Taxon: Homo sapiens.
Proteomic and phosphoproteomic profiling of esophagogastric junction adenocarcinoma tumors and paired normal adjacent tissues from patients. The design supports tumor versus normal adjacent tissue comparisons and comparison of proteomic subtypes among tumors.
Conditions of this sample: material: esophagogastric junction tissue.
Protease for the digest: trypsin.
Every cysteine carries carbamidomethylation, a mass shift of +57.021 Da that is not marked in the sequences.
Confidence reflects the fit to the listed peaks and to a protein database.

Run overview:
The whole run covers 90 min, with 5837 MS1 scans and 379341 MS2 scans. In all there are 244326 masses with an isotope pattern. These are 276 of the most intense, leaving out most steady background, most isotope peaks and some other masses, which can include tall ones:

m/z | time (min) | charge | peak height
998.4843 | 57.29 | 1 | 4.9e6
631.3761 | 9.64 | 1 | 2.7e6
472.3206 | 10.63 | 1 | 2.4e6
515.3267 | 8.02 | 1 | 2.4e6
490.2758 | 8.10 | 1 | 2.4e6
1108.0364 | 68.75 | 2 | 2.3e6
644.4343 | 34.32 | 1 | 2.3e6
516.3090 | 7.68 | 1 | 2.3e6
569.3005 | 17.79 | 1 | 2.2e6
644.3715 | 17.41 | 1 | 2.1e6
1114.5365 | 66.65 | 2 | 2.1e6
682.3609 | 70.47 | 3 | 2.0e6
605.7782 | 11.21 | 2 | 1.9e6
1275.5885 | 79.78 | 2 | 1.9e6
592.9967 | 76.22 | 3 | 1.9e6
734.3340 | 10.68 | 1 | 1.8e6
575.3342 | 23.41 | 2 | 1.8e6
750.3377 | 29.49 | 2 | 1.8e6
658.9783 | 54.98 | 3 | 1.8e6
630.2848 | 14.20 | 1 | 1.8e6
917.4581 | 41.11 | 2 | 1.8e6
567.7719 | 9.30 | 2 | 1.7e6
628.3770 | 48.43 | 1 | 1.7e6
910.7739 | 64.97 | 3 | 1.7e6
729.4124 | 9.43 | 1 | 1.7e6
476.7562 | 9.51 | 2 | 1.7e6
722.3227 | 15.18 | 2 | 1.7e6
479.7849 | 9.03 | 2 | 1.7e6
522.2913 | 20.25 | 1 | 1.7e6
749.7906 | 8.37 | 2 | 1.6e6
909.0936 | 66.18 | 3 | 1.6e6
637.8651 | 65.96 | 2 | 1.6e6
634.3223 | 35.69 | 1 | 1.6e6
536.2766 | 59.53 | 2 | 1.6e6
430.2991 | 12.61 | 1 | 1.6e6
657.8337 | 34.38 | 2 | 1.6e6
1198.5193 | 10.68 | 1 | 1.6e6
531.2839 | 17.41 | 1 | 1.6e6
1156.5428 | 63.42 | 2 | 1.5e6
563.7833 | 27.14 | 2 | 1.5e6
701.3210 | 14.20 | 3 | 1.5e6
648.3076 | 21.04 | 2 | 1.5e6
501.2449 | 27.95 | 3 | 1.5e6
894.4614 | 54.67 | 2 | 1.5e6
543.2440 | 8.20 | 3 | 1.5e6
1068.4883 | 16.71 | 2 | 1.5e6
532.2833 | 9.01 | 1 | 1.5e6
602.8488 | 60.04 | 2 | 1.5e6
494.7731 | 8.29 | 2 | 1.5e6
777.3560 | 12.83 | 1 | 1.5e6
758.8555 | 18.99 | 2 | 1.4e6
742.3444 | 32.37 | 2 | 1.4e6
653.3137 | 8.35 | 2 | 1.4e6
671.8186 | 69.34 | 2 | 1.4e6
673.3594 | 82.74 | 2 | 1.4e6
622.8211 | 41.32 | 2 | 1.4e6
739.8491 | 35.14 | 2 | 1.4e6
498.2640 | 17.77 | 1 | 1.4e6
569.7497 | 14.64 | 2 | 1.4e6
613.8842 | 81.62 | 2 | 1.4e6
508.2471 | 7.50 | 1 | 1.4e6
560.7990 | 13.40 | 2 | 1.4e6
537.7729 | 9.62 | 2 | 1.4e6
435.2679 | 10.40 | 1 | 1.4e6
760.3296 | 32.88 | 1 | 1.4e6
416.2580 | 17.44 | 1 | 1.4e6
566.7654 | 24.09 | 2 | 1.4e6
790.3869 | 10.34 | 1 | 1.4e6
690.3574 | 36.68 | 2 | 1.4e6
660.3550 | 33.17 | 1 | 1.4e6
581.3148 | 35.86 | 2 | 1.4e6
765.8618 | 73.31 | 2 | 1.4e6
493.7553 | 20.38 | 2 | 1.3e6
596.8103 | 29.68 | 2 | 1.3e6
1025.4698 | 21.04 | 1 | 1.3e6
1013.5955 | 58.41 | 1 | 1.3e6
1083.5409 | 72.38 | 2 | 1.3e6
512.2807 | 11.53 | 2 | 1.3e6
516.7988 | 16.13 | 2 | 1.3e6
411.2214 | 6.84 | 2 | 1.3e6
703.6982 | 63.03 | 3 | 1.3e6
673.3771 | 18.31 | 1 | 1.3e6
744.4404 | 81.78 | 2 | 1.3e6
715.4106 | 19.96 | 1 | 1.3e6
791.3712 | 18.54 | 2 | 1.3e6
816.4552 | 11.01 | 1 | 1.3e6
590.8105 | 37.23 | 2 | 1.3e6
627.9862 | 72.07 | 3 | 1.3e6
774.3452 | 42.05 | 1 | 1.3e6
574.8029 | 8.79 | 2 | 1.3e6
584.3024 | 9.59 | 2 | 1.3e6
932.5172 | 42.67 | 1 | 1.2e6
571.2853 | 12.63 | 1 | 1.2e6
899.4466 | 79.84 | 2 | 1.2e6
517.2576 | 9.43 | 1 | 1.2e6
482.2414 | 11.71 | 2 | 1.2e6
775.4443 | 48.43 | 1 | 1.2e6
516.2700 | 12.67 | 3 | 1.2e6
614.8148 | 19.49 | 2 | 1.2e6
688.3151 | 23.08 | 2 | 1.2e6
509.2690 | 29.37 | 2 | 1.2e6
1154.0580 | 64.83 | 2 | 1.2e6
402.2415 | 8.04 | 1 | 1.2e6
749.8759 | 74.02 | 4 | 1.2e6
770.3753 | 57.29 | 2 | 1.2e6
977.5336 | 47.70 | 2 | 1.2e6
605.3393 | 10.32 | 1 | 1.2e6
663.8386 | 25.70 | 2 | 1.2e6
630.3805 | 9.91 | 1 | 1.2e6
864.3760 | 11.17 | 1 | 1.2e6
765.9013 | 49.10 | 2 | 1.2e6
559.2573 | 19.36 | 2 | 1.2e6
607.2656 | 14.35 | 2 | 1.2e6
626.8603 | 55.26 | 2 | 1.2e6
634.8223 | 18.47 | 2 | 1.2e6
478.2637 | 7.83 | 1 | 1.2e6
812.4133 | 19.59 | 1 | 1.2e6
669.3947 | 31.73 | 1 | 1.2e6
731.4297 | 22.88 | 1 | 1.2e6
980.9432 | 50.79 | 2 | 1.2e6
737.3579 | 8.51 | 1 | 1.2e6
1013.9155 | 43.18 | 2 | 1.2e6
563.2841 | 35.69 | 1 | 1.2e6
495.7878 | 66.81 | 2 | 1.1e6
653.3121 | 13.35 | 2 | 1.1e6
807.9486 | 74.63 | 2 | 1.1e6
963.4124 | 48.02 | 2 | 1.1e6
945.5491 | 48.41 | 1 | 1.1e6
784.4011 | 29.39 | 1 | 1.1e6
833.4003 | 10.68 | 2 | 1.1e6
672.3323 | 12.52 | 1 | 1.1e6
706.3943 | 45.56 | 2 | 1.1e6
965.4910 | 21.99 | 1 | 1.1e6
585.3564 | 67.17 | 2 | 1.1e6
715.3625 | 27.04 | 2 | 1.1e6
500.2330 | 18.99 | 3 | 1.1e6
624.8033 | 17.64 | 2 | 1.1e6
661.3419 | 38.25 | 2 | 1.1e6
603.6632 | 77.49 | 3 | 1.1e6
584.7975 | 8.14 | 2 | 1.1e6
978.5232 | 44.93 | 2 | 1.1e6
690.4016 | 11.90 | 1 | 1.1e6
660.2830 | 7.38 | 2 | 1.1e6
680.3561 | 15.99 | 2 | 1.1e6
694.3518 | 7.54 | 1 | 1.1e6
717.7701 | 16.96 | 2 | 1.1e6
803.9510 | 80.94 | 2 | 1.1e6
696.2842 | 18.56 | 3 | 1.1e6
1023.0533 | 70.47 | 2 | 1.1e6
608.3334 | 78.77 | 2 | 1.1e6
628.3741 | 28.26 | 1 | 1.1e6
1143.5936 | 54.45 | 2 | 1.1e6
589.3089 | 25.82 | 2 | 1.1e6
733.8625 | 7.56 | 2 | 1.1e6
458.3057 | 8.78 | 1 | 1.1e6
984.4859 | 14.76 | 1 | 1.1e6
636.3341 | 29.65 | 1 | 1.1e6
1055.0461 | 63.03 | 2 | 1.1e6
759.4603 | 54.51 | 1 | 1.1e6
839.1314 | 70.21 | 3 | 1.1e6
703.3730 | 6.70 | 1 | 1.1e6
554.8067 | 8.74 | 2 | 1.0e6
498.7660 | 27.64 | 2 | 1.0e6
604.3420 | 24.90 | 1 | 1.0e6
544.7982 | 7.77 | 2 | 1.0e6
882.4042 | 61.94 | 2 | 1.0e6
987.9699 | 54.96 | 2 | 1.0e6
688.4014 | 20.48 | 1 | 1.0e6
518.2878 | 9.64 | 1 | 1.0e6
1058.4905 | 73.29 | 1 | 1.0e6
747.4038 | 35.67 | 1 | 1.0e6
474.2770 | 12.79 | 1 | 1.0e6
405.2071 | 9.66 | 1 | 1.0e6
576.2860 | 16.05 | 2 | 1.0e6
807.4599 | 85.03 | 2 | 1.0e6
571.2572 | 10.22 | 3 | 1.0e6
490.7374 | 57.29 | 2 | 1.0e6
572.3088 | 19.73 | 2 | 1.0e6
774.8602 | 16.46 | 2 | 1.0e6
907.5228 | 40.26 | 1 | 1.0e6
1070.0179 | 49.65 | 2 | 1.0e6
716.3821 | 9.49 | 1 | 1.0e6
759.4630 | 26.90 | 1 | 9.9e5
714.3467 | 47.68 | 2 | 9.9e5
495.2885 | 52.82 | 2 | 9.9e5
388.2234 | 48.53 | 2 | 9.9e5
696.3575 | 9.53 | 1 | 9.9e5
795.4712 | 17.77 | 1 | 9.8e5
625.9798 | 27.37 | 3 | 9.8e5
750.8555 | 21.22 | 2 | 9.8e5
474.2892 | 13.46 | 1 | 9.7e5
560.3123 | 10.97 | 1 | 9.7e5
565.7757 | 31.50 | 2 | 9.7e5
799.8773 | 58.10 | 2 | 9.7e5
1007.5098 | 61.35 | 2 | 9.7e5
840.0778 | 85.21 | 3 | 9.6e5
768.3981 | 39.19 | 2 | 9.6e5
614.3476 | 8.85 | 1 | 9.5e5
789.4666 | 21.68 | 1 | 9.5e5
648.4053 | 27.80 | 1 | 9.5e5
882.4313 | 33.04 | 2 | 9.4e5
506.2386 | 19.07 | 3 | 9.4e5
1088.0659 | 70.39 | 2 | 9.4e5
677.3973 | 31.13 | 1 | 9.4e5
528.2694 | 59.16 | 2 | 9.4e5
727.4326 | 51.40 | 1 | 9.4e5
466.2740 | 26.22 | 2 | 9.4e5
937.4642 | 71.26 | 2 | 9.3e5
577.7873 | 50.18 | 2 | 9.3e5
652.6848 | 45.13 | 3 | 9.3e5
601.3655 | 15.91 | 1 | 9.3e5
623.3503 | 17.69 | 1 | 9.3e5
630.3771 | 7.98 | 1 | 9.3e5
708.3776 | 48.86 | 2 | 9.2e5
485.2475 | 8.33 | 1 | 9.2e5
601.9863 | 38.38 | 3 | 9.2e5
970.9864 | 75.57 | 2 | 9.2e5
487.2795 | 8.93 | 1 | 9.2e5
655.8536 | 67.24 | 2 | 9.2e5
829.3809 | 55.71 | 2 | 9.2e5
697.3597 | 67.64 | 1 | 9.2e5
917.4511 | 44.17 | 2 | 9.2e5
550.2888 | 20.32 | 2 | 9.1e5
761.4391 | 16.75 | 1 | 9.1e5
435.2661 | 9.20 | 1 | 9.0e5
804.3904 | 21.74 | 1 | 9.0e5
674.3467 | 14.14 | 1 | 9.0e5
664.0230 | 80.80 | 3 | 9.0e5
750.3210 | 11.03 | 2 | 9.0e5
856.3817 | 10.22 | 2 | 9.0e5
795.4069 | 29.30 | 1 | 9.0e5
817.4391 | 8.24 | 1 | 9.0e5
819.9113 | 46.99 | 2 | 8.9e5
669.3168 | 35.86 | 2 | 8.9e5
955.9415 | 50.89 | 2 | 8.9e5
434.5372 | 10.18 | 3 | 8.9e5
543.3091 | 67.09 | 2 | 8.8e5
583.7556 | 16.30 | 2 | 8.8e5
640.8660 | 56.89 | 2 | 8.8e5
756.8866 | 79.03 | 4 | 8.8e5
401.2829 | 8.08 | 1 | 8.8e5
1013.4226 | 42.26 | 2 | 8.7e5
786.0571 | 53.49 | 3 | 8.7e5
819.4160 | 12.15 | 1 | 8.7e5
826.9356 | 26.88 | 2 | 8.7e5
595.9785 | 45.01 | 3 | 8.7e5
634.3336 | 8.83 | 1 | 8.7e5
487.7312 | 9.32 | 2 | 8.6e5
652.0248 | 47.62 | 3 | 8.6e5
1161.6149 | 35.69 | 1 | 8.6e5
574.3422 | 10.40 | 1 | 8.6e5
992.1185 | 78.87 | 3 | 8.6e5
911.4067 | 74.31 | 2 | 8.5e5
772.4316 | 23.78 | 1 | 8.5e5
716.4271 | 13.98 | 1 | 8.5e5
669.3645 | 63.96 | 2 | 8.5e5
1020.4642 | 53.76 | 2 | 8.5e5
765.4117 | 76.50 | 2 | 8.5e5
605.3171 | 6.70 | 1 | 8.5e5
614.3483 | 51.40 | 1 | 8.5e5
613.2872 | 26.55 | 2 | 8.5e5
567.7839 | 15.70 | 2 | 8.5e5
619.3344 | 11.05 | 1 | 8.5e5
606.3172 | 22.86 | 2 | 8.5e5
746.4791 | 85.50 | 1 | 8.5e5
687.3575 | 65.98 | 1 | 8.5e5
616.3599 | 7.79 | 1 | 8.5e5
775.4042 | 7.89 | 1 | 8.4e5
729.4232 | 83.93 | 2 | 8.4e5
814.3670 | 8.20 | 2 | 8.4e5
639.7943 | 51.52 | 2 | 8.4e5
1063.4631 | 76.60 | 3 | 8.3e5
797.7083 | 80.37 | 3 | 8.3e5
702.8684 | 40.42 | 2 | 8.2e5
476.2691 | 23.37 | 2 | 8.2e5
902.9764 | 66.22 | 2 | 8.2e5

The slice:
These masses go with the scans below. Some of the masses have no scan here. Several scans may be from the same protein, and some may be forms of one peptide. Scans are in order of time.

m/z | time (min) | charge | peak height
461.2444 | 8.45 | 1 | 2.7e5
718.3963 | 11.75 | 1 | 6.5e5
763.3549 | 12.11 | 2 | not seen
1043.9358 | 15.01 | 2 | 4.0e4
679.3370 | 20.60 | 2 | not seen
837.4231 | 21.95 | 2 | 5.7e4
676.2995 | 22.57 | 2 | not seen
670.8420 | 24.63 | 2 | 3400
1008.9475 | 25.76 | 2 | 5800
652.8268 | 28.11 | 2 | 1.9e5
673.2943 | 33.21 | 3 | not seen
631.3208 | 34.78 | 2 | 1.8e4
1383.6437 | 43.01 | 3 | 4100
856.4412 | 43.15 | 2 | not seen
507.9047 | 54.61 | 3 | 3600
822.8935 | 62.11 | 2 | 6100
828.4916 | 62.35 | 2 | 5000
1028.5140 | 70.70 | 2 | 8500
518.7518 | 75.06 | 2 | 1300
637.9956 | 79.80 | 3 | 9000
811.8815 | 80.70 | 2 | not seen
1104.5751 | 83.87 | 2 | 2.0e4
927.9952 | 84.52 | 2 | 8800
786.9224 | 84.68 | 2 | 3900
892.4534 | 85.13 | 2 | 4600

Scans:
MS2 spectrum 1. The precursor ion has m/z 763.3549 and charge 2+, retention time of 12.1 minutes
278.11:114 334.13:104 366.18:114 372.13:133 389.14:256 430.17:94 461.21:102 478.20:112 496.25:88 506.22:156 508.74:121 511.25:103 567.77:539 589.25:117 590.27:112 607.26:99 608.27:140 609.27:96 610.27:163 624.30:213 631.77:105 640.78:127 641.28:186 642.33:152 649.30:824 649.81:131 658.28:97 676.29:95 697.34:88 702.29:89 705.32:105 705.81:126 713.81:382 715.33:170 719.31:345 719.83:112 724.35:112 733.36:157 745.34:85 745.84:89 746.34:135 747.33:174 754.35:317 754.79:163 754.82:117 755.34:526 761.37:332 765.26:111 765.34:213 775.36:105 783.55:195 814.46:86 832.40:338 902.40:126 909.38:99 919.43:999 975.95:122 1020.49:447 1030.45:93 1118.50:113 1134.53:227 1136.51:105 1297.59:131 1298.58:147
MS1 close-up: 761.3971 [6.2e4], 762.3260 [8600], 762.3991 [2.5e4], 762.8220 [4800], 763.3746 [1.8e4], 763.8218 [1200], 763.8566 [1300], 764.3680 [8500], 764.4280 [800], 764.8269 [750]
Best candidate: VEYNTSAHQSSFR
Estimated confidence: 99%
Other contenders: none close
From: Intermembrane lipid transfer protein VPS13A (VPS13A, Q96RL7)
Annotated peaks:
- internal YN, 278.11
- y4, 496.25
- b4, 506.22
- y10^2, 567.77
- b5-H2O, 589.25
- b5, 607.26
- y5, 624.30
- y11-NH3^2, 640.78
- y11^2, 649.30
- b12^2, 676.29
- y12-NH3^2, 705.32
- y12^2, 713.81
- b7-H2O, 747.33
- precursor-H2O^2, 754.35
- y6, 761.37
- b7, 765.34
- y7, 832.40
- b8, 902.40
- y8, 919.43
- y9, 1020.49
- b9, 1030.45
- y10, 1134.53
- y11, 1297.59

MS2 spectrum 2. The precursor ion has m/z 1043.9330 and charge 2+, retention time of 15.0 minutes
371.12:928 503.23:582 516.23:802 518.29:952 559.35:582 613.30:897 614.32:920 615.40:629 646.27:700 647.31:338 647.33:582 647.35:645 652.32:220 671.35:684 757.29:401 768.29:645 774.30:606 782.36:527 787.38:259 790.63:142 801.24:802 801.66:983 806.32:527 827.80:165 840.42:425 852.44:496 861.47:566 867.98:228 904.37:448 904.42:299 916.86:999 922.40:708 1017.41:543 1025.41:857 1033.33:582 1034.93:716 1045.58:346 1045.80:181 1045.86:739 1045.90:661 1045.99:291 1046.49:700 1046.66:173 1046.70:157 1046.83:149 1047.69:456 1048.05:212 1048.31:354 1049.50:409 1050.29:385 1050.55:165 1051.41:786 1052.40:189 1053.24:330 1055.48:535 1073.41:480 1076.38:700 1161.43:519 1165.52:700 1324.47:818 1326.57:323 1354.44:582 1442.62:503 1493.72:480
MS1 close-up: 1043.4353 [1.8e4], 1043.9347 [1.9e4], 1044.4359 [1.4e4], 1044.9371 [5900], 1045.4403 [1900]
Best candidate: unassigned

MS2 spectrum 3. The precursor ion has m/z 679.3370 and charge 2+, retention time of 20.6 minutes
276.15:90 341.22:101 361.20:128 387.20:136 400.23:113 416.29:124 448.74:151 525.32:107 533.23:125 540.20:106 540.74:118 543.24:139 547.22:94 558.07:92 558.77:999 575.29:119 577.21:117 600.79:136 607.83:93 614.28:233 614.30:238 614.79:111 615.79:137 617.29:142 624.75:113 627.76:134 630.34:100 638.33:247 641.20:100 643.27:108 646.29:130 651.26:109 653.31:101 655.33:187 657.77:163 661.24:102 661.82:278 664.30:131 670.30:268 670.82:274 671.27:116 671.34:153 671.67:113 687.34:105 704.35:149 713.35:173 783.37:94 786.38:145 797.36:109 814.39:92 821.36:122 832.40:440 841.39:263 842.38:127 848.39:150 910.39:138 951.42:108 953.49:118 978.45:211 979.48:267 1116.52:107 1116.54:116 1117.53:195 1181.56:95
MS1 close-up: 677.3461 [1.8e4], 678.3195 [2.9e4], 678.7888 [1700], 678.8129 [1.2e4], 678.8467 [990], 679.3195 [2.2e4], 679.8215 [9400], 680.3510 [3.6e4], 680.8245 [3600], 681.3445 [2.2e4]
Best candidate: LQHFQELGEEK
Estimated confidence: 99%
Other contenders: none close
From: Golgin subfamily A member 4 (GOLGA4, Q13439)
Annotated peaks:
- y2, 276.15
- b3-H2O, 361.20
- b7^2, 448.74
- y9^2, 558.77
- y10-NH3^2, 614.28
- precursor-NH3^2, 670.82
- y6, 704.35
- b6, 783.37
- y7-H2O, 814.39
- y7, 832.40
- b8, 953.49
- y8, 979.48
- y9, 1116.54

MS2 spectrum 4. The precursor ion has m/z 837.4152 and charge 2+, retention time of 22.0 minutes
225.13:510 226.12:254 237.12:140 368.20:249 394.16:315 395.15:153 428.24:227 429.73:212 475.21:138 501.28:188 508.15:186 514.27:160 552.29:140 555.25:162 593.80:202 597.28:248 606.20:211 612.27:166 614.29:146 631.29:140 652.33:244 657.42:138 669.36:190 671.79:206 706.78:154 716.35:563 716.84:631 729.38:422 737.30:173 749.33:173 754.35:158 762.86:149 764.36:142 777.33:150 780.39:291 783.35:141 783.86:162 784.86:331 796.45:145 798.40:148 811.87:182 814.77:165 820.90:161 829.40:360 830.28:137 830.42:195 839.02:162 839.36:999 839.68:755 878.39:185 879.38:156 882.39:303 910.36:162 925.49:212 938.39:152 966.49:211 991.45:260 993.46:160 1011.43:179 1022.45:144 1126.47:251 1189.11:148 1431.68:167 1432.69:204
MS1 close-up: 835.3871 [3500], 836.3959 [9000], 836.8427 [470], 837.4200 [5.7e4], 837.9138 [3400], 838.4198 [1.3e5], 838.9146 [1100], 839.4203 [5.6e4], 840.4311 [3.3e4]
Best candidate: NKPTELLEENTEEK
Estimated confidence: 90%
Other contenders: none close
From: Golgin subfamily A member 4 (GOLGA4, Q13439)
Annotated peaks:
- b2-H2O, 225.13
- b2-NH3, 226.12
- y12^2, 716.35
- y12^2 isotope, 716.84
- y6, 749.33
- b13^2, 764.36
- y13^2, 780.39
- b7, 796.45
- b8, 925.49
- y8, 991.45
- y12, 1431.68
- y12 isotope, 1432.69

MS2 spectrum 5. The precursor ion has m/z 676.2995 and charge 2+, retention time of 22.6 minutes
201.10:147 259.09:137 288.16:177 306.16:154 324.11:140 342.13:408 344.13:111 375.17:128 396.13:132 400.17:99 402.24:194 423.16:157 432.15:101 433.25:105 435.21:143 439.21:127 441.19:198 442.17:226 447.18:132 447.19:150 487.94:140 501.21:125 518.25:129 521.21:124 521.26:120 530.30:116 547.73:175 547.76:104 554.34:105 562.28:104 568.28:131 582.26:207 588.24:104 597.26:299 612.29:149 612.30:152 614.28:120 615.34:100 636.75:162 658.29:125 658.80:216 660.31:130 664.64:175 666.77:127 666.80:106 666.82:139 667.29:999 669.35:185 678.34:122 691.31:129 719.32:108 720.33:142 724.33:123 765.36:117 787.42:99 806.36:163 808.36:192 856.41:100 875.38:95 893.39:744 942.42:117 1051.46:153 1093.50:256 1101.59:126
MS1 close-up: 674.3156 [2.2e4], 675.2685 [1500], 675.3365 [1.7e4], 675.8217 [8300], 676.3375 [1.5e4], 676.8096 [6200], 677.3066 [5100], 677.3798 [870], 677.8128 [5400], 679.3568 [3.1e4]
Best candidate: EETVSSHFEMR
Estimated confidence: 99%
Other contenders: none close
From: Golgin subfamily A member 4 (GOLGA4, Q13439)
Annotated peaks:
- b2, 259.09
- y2, 306.16
- b3-H2O, 342.13
- y3, 435.21
- b4-H2O, 441.19
- y7^2, 447.19
- precursor-H2O^2, 667.29
- y5, 719.32
- y6, 806.36
- y7-H2O, 875.38
- y7, 893.39
- y9, 1093.50

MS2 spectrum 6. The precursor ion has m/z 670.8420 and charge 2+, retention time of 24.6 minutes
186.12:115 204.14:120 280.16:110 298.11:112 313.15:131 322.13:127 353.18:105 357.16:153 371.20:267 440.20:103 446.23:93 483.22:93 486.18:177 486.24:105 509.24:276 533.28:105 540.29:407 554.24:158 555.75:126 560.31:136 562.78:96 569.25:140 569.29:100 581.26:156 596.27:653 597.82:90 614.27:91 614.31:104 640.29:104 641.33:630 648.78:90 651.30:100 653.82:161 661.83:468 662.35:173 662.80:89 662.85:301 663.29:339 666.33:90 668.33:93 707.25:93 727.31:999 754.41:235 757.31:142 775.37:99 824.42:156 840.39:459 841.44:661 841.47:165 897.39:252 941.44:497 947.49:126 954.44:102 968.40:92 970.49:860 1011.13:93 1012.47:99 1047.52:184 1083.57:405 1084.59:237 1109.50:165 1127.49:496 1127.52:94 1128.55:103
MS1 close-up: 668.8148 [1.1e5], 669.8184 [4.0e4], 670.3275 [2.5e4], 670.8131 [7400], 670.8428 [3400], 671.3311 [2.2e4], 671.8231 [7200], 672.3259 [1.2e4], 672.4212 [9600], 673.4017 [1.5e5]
Best candidate: EQIESLTEVHR
Estimated confidence: 99%
Other contenders: none close
From: Golgin subfamily A member 4 (GOLGA4, Q13439)
Annotated peaks:
- b3-H2O, 353.18
- b3, 371.20
- y9-H2O^2, 533.28
- y4, 540.29
- b5-H2O, 569.25
- y5, 641.33
- precursor-H2O^2, 661.83
- y6, 754.41
- y7-NH3, 824.42
- y7, 841.44
- y8, 970.49
- b9-NH3, 1012.47
- y9, 1083.57

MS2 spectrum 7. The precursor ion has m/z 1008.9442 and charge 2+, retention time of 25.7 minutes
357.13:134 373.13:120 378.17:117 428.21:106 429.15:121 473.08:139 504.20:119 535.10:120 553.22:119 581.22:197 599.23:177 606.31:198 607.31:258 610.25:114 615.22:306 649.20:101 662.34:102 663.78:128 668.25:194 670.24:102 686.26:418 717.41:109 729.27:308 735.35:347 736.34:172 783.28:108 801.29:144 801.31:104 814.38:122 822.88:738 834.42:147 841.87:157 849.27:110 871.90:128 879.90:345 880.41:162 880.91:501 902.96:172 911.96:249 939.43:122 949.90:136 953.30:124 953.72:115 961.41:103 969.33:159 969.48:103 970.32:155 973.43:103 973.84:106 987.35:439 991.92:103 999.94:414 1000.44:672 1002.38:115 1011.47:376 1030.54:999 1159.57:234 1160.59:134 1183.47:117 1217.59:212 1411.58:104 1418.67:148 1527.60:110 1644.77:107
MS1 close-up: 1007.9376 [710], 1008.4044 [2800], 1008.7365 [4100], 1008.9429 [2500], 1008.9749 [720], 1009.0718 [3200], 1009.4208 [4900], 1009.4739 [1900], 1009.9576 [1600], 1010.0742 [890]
Best candidate: EENPESDGEPVVEDGTSVK
Estimated confidence: 99%
Other contenders: none close
From: Golgin subfamily A member 4 (GOLGA4, Q13439)
Annotated peaks:
- b3, 373.13
- b5-H2O, 581.22
- b5, 599.23
- y6, 606.31
- internal PESDGE, 615.22
- b6-H2O, 668.25
- b6, 686.26
- y7, 735.35
- b7-H2O, 783.28
- b7, 801.29
- y16-NH3^2, 814.38
- y16^2, 822.88
- y8, 834.42
- y17^2, 879.90
- b9-H2O, 969.33
- b9-NH3, 970.32
- b9, 987.35
- precursor-H2O^2, 999.94
- precursor-NH3^2, 1000.44
- y10, 1030.54
- y11, 1159.57
- b11, 1183.47
- b13, 1411.58
- y14, 1418.67
- y16, 1644.77

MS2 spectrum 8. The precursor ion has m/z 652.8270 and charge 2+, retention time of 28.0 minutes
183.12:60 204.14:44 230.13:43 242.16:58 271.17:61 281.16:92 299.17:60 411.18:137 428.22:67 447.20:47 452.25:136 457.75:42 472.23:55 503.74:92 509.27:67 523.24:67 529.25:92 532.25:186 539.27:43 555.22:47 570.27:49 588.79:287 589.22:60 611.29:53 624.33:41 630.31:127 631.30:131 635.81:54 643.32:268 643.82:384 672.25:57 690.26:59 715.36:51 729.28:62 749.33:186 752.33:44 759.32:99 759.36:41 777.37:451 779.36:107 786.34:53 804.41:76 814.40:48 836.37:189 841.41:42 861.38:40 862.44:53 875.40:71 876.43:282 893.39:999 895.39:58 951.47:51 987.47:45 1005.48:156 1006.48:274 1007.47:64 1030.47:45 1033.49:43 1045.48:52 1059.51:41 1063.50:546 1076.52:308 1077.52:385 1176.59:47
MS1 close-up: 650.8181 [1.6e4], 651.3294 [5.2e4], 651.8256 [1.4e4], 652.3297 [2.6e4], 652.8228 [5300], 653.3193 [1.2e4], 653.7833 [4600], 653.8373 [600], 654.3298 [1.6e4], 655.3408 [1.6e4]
Best candidate: GALGLGSCHFTGK
Estimated confidence: 99%
Other contenders: none close
From: Polypeptide N-acetylgalactosaminyltransferase 6 (GALNT6, Q8NCL4)
Annotated peaks:
- y2, 204.14
- a4, 271.17
- b4-H2O, 281.16
- b4, 299.17
- y8^2, 447.20
- y4, 452.25
- y9^2, 503.74
- y10-H2O^2, 523.24
- y10^2, 532.25
- y11^2, 588.79
- precursor-H2O^2, 643.82
- y6, 749.33
- y7, 836.37
- y8-H2O, 875.40
- y8, 893.39
- y9, 1006.48
- y10-H2O, 1045.48
- y10, 1063.50
- y11, 1176.59

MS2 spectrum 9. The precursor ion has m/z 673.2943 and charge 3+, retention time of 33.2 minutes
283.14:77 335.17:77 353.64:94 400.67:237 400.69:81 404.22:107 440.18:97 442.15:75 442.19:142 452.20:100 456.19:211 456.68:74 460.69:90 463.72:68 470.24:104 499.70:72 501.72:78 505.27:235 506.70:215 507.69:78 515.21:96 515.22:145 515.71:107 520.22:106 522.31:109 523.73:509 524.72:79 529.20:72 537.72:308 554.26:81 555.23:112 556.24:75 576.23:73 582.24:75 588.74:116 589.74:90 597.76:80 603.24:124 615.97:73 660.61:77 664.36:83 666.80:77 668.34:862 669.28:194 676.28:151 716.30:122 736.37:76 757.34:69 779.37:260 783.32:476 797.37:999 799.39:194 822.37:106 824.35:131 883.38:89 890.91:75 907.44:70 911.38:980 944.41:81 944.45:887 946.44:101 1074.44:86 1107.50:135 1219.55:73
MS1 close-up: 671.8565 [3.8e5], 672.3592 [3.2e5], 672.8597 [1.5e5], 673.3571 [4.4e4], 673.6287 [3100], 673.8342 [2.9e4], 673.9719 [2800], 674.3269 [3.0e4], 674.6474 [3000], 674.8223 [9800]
Best candidate: SCHGLGGNQYFEYTTQR
Estimated confidence: 99%
Other contenders: none close
From: Polypeptide N-acetylgalactosaminyltransferase 6 (GALNT6, Q8NCL4)
Annotated peaks:
- y3, 404.22
- internal YFE, 440.18
- b4, 442.15
- b9^2, 456.19
- y7-H2O^2, 463.72
- y4, 505.27
- b10-NH3^2, 529.20
- b10^2, 537.72
- y8^2, 554.26
- b5, 555.23
- internal YFEY, 603.24
- y10-NH3^2, 666.80
- y5, 668.34
- b7, 669.28
- y6-H2O, 779.37
- b8, 783.32
- y6, 797.37
- a9, 883.38
- b9, 911.38
- y7, 944.45
- b10, 1074.44
- y8, 1107.50

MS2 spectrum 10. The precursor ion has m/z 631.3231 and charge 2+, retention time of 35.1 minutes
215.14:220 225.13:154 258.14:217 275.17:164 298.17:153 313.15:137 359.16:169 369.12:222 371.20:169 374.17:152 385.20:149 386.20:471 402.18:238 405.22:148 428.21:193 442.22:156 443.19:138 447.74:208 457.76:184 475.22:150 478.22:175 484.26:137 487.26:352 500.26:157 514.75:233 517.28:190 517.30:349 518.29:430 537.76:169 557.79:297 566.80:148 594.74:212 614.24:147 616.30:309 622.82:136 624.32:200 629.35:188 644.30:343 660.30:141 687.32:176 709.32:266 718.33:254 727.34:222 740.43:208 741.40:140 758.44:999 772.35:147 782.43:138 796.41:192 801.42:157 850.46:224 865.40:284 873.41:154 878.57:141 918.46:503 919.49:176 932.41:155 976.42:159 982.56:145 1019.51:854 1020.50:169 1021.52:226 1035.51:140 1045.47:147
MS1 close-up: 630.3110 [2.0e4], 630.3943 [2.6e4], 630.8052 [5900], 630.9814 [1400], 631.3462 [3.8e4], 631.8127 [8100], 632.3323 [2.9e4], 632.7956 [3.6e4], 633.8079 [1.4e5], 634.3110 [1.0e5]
Best candidate: ELTCQILEQK
Estimated confidence: 99%
Other contenders: none close
From: Golgin subfamily A member 4 (GOLGA4, Q13439)
Annotated peaks:
- a2, 215.14
- b2-H2O, 225.13
- y2-NH3, 258.14
- y2, 275.17
- y3-H2O, 386.20
- internal CQI, 402.18
- y4, 517.30
- y9-H2O^2, 557.79
- y9^2, 566.80
- precursor-NH3^2, 622.82
- b6-H2O, 727.34
- y6-H2O, 740.43
- y6, 758.44
- y7, 918.46
- y8, 1019.51

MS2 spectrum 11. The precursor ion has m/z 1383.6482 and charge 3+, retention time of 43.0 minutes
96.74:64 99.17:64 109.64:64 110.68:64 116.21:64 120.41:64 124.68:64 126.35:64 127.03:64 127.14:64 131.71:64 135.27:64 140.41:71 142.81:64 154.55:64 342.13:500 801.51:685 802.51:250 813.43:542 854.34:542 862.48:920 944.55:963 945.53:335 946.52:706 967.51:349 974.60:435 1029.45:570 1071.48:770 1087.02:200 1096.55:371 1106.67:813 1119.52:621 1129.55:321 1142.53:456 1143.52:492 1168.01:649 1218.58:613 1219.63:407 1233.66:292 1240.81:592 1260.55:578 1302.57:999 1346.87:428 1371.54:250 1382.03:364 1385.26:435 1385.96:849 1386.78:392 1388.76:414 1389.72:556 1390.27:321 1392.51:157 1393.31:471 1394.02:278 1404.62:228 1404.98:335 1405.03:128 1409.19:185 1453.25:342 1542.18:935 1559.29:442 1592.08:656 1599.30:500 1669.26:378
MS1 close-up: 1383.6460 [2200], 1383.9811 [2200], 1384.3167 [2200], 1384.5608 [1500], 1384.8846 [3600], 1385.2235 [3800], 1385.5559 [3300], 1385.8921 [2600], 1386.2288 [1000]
Best candidate: no peptide assigned

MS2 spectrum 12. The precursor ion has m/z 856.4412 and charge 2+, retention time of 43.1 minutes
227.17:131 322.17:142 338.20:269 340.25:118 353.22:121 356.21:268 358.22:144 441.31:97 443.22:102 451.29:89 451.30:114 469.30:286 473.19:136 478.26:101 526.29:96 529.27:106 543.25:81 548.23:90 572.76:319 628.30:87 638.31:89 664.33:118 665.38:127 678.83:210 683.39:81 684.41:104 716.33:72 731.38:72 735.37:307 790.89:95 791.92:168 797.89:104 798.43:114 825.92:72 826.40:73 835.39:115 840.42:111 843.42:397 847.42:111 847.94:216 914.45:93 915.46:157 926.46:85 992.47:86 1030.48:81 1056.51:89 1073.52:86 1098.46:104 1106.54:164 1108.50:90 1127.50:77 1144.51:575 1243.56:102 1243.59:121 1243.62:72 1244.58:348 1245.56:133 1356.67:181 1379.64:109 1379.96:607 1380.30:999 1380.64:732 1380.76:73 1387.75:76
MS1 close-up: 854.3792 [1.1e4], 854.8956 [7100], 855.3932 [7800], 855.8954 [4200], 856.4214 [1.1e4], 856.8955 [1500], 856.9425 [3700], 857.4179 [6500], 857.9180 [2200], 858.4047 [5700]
Best candidate: EIILVDDASTEEHLK
Estimated confidence: 99%
Other contenders: none close
From: Polypeptide N-acetylgalactosaminyltransferase 6 (GALNT6, Q8NCL4)
Annotated peaks:
- b3-H2O, 338.20
- b3, 356.21
- a4, 441.31
- b4-H2O, 451.30
- b4, 469.30
- y4, 526.29
- y10^2, 572.76
- y5-NH3, 638.31
- b6-H2O, 665.38
- y12^2, 678.83
- b6, 683.39
- y13^2, 735.37
- y14^2, 791.92
- b7, 798.43
- y7-NH3, 826.40
- y7, 843.42
- precursor-H2O^2, 847.42
- precursor-NH3^2, 847.94
- y8, 914.45
- y10-NH3, 1127.50
- y10, 1144.51
- y11, 1243.59
- y12, 1356.67

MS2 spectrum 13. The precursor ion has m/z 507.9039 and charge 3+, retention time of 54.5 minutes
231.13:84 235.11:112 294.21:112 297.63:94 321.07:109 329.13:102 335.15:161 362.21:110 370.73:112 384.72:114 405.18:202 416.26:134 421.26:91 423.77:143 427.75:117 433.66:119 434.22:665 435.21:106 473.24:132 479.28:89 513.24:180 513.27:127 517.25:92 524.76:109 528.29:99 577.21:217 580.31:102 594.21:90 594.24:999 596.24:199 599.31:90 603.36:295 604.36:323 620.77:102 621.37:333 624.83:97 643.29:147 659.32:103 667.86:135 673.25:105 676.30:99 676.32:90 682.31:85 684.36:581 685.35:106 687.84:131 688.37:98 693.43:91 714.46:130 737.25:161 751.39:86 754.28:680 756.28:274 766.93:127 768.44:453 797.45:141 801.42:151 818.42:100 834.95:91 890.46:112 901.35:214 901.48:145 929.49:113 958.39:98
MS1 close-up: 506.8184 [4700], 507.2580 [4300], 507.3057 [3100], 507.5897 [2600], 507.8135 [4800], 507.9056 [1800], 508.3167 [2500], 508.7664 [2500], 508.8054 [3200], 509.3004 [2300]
Best candidate: GILHSLFCCVCR
Estimated confidence: 99%
Other contenders: none close
From: Carboxy-terminal domain RNA polymerase II polypeptide A small phosphatase 1 (CTDSP1, Q9GZU7)
Annotated peaks:
- y4^2, 297.63
- y2, 335.15
- b7^2, 384.72
- b4, 421.26
- y3, 434.22
- y4-NH3, 577.21
- y4, 594.24
- b6-H2O, 603.36
- b6, 621.37
- y10^2, 676.30
- y5-NH3, 737.25
- y5, 754.28
- b7, 768.44
- y6, 901.35

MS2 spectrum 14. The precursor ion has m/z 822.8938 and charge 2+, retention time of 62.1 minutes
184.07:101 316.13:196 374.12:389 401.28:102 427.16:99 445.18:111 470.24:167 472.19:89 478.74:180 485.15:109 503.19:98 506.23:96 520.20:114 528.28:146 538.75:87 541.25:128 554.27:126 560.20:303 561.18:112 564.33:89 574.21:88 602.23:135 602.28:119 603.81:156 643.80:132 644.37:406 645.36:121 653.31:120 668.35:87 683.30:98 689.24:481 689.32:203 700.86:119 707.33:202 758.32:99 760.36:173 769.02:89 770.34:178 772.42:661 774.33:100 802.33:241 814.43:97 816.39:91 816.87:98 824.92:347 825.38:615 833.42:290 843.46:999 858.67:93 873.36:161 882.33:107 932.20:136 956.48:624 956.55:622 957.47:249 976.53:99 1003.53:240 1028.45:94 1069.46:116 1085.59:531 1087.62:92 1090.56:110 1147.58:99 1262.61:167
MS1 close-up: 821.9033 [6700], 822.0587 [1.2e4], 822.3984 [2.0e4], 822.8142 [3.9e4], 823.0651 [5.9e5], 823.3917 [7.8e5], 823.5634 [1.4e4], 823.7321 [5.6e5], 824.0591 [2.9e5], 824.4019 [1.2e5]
Best candidate: DEEWELAQDQLIR
Estimated confidence: 99%
Other contenders: none close
From: Polypeptide N-acetylgalactosaminyltransferase 6 (GALNT6, Q8NCL4)
Annotated peaks:
- b3, 374.12
- y3, 401.28
- b4, 560.20
- y5, 644.37
- b5, 689.24
- y11^2, 700.86
- y6, 772.42
- a6, 774.33
- b6, 802.33
- y7, 843.46
- b7, 873.36
- y8, 956.55
- y9, 1085.59
Probable second peptide in the scan: FNEEHIPDSPFVVPVASPSGDAR (3+), giving b4 520.20, y7 689.32, y8 760.36, b6 770.34, y10 956.48, b9 1069.46

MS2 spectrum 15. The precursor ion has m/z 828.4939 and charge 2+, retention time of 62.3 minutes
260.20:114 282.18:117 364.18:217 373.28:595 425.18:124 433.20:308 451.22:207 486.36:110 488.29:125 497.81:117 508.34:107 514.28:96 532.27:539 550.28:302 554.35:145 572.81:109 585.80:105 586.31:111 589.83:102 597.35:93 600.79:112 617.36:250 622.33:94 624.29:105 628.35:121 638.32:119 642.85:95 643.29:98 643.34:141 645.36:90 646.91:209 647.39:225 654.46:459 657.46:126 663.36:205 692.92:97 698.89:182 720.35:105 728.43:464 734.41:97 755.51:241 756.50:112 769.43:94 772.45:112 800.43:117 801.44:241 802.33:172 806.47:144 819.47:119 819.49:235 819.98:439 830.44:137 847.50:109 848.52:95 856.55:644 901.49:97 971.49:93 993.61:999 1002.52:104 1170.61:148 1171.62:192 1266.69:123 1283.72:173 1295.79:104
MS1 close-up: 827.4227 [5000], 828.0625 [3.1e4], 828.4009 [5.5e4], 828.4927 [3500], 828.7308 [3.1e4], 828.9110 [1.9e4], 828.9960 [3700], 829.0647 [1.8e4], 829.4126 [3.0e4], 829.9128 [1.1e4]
Best candidate: TVYSVLHTTPAILLK
Estimated confidence: 99%
Other contenders: none close
From: Polypeptide N-acetylgalactosaminyltransferase 6 (GALNT6, Q8NCL4)
Annotated peaks:
- y2, 260.20
- b3, 364.18
- y3, 373.28
- b4-H2O, 433.20
- b4, 451.22
- y4, 486.36
- y9-H2O^2, 488.29
- b5-H2O, 532.27
- b5, 550.28
- b11^2, 585.80
- b11^2 isotope, 586.31
- b6-H2O, 645.36
- y12^2, 646.91
- y6, 654.46
- b6, 663.36
- b13^2, 698.89
- y13^2, 728.43
- y7, 755.51
- b7, 800.43
- precursor-H2O^2, 819.49
- precursor-NH3^2, 819.98
- y8, 856.55
- b8, 901.49
- y9, 993.61
- b9, 1002.52
- b11, 1170.61
- b11 isotope, 1171.62
- b12, 1283.72

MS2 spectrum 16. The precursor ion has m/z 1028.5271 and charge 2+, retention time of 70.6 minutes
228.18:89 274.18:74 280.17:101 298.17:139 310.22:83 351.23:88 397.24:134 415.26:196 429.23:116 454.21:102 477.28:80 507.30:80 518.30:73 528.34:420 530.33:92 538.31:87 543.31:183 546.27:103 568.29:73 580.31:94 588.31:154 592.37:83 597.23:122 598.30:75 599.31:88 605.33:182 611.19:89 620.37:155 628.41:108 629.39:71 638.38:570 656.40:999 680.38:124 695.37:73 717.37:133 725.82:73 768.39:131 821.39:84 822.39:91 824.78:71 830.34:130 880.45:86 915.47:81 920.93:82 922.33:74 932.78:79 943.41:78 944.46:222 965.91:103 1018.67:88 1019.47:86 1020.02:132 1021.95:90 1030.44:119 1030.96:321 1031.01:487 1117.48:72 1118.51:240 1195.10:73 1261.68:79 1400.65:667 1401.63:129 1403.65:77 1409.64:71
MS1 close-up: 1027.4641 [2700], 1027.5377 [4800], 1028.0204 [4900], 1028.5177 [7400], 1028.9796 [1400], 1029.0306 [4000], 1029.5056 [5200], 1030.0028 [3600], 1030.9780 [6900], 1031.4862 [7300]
Best candidate: ITTVLQPCDLFYQTTQK
Estimated confidence: 90%
Other contenders: none close
From: Intermembrane lipid transfer protein VPS13A (VPS13A, Q96RL7)
Annotated peaks:
- b3-H2O, 298.17
- b4-H2O, 397.24
- b4, 415.26
- b5, 528.34
- y5, 605.33
- a6, 628.41
- b6-H2O, 638.38
- b6, 656.40
- y6, 768.39
- y13^2, 821.39
- y11, 1400.65

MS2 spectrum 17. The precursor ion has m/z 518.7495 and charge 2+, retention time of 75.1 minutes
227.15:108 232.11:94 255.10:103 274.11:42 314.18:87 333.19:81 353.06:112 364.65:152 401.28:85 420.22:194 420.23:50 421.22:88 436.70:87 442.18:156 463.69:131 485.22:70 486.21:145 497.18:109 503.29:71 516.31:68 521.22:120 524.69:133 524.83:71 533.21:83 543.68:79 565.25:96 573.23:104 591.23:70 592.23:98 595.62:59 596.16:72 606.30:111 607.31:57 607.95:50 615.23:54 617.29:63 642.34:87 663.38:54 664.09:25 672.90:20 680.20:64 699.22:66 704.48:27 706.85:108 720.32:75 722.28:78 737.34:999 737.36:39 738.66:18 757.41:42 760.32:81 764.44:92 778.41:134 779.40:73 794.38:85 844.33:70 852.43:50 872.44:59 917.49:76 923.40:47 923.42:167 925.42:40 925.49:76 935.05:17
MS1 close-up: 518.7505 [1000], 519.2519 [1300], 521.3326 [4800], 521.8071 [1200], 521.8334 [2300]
Best candidate: LWMWSWK
Estimated confidence: 98%
Other contenders: none close
From: Intermembrane lipid transfer protein VPS13A (VPS13A, Q96RL7)
Annotated peaks:
- y2, 333.19
- y3, 420.22
- internal WMWS, 591.23
- y4, 606.30
- b4, 617.29
- y5-NH3, 720.32
- y5, 737.34
- y6, 923.42

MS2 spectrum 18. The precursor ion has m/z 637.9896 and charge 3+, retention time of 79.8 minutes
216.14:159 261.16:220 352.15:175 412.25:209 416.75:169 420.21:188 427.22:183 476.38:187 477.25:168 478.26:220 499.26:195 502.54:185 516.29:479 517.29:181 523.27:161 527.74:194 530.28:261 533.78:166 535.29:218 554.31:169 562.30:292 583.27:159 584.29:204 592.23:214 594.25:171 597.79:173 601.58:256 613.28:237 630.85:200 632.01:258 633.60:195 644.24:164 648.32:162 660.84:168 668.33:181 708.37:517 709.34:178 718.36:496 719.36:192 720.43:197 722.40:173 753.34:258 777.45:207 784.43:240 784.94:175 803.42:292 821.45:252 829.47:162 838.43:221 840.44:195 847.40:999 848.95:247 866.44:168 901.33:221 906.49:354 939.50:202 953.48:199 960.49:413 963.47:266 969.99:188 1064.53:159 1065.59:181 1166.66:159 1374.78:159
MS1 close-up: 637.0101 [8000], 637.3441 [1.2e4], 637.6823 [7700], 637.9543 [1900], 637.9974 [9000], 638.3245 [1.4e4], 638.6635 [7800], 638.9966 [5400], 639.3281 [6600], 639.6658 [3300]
Best candidate: KDHVLDLMLEAMNNLR
Estimated confidence: 90%
Other contenders: none close
From: Polypeptide N-acetylgalactosaminyltransferase 6 (GALNT6, Q8NCL4)
Annotated peaks:
- y4-NH3, 499.26
- y4, 516.29
- b6, 708.37
- y6, 718.36
- b7, 821.45
- y7, 847.40
- y8, 960.49
- b9, 1065.59

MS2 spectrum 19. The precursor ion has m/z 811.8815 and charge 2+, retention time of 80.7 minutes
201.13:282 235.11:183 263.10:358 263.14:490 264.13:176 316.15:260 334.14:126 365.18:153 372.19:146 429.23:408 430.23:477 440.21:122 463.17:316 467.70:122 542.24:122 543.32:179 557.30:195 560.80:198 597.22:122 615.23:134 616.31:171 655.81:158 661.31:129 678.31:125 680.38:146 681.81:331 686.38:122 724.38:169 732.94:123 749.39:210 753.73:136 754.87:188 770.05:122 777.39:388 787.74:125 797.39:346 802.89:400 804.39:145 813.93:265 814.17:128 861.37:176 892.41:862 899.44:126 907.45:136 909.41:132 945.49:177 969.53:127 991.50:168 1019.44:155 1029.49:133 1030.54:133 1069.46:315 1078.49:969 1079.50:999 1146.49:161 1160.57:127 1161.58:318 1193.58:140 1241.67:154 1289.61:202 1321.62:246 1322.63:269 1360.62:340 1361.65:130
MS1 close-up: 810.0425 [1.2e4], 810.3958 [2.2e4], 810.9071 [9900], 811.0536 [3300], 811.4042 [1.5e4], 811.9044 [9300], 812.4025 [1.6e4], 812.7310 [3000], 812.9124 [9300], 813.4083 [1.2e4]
Best candidate: DFAEMSSQLHLTPF
Estimated confidence: 55%
Other contenders: none close
From: Apoptosis regulator Bcl-2 (BCL2, P10415), if the peptide is right
Annotated peaks:
- a2, 235.11
- b2, 263.10
- y2, 263.14
- b3, 334.14
- b4, 463.17
- precursor-H2O^2, 802.89
- b10, 1146.49
- y10, 1160.57
- y11, 1289.61
- b12, 1360.62

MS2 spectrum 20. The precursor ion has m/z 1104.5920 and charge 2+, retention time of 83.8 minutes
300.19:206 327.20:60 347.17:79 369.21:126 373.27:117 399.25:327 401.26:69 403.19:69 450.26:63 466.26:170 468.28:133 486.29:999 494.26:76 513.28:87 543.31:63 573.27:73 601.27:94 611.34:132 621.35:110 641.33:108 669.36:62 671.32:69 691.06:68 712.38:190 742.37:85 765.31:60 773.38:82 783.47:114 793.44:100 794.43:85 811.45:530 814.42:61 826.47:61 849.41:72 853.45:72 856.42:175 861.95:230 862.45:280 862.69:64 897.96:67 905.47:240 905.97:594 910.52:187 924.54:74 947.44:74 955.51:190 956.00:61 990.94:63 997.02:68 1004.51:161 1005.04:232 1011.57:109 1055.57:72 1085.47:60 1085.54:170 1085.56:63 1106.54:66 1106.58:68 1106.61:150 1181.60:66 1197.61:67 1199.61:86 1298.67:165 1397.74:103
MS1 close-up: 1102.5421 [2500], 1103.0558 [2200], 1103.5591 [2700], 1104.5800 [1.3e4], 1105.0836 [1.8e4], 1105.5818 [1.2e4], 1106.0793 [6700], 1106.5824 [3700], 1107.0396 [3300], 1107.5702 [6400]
Best candidate: TVVVSPDIVTIDLNTFEFAK
Estimated confidence: 99%
Other contenders: none close
From: Polypeptide N-acetylgalactosaminyltransferase 6 (GALNT6, Q8NCL4)
Annotated peaks:
- b3, 300.19
- b4, 399.25
- b5-H2O, 468.28
- b5, 486.29
- y4, 494.26
- y5, 641.33
- y6, 742.37
- b8-H2O, 793.44
- b8, 811.45
- y15-NH3^2, 853.45
- y7, 856.42
- y15^2, 861.95
- y15^2 isotope, 862.45
- y16^2, 905.47
- b9, 910.52
- b10, 1011.57
- y10, 1197.61
- y11, 1298.67
- y12, 1397.74

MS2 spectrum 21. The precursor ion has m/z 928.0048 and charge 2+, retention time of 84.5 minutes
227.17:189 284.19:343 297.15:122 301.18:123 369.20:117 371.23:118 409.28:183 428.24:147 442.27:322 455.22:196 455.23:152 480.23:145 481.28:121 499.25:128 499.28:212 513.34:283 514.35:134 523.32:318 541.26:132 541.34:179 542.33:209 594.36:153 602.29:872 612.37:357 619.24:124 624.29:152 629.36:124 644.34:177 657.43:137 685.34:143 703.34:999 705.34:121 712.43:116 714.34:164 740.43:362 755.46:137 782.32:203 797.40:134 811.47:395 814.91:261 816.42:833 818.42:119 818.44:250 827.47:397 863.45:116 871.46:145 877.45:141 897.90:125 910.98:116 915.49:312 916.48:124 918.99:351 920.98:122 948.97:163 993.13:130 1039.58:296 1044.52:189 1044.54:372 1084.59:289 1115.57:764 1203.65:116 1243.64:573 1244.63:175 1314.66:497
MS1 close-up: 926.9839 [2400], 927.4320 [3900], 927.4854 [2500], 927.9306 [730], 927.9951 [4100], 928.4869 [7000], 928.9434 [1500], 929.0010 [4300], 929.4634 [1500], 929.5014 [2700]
Best candidate: LLGASVAQAEVLTFLDAH
Estimated confidence: 99%
Other contenders: none close
From: Polypeptide N-acetylgalactosaminyltransferase 6 (GALNT6, Q8NCL4)
Annotated peaks:
- b2, 227.17
- b3, 284.19
- b5, 442.27
- y4, 455.23
- a6, 513.34
- b6-H2O, 523.32
- b6, 541.34
- b7-H2O, 594.36
- y5, 602.29
- b7, 612.37
- y6-H2O, 685.34
- y6, 703.34
- a8, 712.43
- b8, 740.43
- b9, 811.47
- y16^2, 814.91
- y7, 816.42
- y17^2, 871.46
- y8, 915.49
- precursor-H2O^2, 918.99
- b11, 1039.58
- y9, 1044.54
- y10, 1115.57
- y11, 1243.64
- y12, 1314.66

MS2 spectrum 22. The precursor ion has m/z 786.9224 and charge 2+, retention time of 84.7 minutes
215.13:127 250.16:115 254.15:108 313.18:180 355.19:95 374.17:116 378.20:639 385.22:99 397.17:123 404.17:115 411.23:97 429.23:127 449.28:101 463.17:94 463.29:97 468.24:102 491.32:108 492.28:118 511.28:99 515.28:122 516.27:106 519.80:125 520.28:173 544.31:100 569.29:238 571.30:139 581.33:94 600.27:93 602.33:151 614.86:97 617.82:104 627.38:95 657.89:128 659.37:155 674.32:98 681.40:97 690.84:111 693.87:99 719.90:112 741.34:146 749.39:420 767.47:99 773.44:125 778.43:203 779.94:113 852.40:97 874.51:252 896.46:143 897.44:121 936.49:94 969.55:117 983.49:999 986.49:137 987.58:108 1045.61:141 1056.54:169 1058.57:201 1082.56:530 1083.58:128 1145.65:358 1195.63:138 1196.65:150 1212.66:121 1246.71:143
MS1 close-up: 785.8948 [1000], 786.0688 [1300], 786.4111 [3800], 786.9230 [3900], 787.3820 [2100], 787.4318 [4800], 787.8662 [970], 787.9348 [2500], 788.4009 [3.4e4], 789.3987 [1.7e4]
Best candidate: TIYLVSFFEGLQR
Estimated confidence: 99%
Other contenders: none close
From: Intermembrane lipid transfer protein VPS13A (VPS13A, Q96RL7)
Annotated peaks:
- b3, 378.20
- y5, 602.33
- b6-H2O, 659.37
- y6, 749.39
- y7, 896.46
- y8, 983.49
- y9, 1082.56
- y10, 1195.63

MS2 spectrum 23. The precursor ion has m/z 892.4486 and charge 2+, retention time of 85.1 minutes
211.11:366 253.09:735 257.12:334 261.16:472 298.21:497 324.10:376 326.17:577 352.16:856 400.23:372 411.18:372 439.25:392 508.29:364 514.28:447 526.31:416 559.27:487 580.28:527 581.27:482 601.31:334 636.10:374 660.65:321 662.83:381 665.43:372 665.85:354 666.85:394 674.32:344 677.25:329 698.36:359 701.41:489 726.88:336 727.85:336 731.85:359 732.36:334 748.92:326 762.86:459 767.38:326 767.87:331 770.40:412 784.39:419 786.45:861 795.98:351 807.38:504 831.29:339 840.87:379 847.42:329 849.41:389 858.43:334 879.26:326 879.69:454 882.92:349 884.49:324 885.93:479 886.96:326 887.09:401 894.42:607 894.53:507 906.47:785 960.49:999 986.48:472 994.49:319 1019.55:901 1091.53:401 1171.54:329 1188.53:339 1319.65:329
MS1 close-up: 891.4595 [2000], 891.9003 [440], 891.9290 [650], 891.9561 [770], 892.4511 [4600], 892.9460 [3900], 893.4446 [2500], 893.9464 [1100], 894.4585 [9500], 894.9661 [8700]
Best candidate: DHVLDLMLEAMNNLR
Estimated confidence: 90%
Other contenders: none close
From: Polypeptide N-acetylgalactosaminyltransferase 6 (GALNT6, Q8NCL4)
Annotated peaks:
- b2, 253.09
- b3, 352.16
- b5, 580.28
- y7, 847.42
- y8, 960.49
- y9, 1091.53
- y11, 1319.65

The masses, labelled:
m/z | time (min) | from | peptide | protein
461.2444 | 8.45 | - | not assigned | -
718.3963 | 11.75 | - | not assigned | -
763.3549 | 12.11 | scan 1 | VEYNTSAHQSSFR | VPS13A
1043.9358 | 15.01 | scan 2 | not assigned | -
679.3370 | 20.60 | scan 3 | LQHFQELGEEK | GOLGA4
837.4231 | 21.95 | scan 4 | NKPTELLEENTEEK | GOLGA4
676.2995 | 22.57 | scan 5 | EETVSSHFEMR | GOLGA4
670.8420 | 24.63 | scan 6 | EQIESLTEVHR | GOLGA4
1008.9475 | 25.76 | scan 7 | EENPESDGEPVVEDGTSVK | GOLGA4
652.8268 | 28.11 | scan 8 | GALGLGSCHFTGK | GALNT6
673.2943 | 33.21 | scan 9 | SCHGLGGNQYFEYTTQR | GALNT6
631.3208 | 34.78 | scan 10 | ELTCQILEQK | GOLGA4
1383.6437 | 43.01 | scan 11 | not assigned | -
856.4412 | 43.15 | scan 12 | EIILVDDASTEEHLK | GALNT6
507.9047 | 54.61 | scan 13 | GILHSLFCCVCR | CTDSP1
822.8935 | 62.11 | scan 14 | DEEWELAQDQLIR | GALNT6
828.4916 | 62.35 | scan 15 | TVYSVLHTTPAILLK | GALNT6
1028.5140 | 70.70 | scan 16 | ITTVLQPCDLFYQTTQK | VPS13A
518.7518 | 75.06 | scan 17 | LWMWSWK | VPS13A
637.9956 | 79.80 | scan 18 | KDHVLDLMLEAMNNLR | GALNT6
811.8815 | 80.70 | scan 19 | DFAEMSSQLHLTPF (uncertain) | BCL2, if the peptide is right
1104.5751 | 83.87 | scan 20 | TVVVSPDIVTIDLNTFEFAK | GALNT6
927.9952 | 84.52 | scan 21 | LLGASVAQAEVLTFLDAH | GALNT6
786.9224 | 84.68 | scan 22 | TIYLVSFFEGLQR | VPS13A
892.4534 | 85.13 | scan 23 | DHVLDLMLEAMNNLR | GALNT6

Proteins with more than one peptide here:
- Scans 1, 16, 17 and 22: 4 peptides of Intermembrane lipid transfer protein VPS13A (VPS13A, Q96RL7). These scans cover residues 347-353, 1619-1635, 2485-2497 and 2632-2644 of its 3174 residues.
- Scans 3, 4, 5, 6, 7 and 10: 6 peptides of Golgin subfamily A member 4 (GOLGA4, Q13439). These scans cover residues 261-279, 1027-1037, 1566-1576, 1760-1770, 1846-1855 and 1894-1907 of its 2230 residues.
- Scans 8, 9, 12, 14, 15, 18, 20, 21 and 23: 9 peptides of Polypeptide N-acetylgalactosaminyltransferase 6 (GALNT6, Q8NCL4). These scans cover residues 50-65, 196-225, 254-271, 291-310, 526-542, 559-571 and 578-590 of its 622 residues.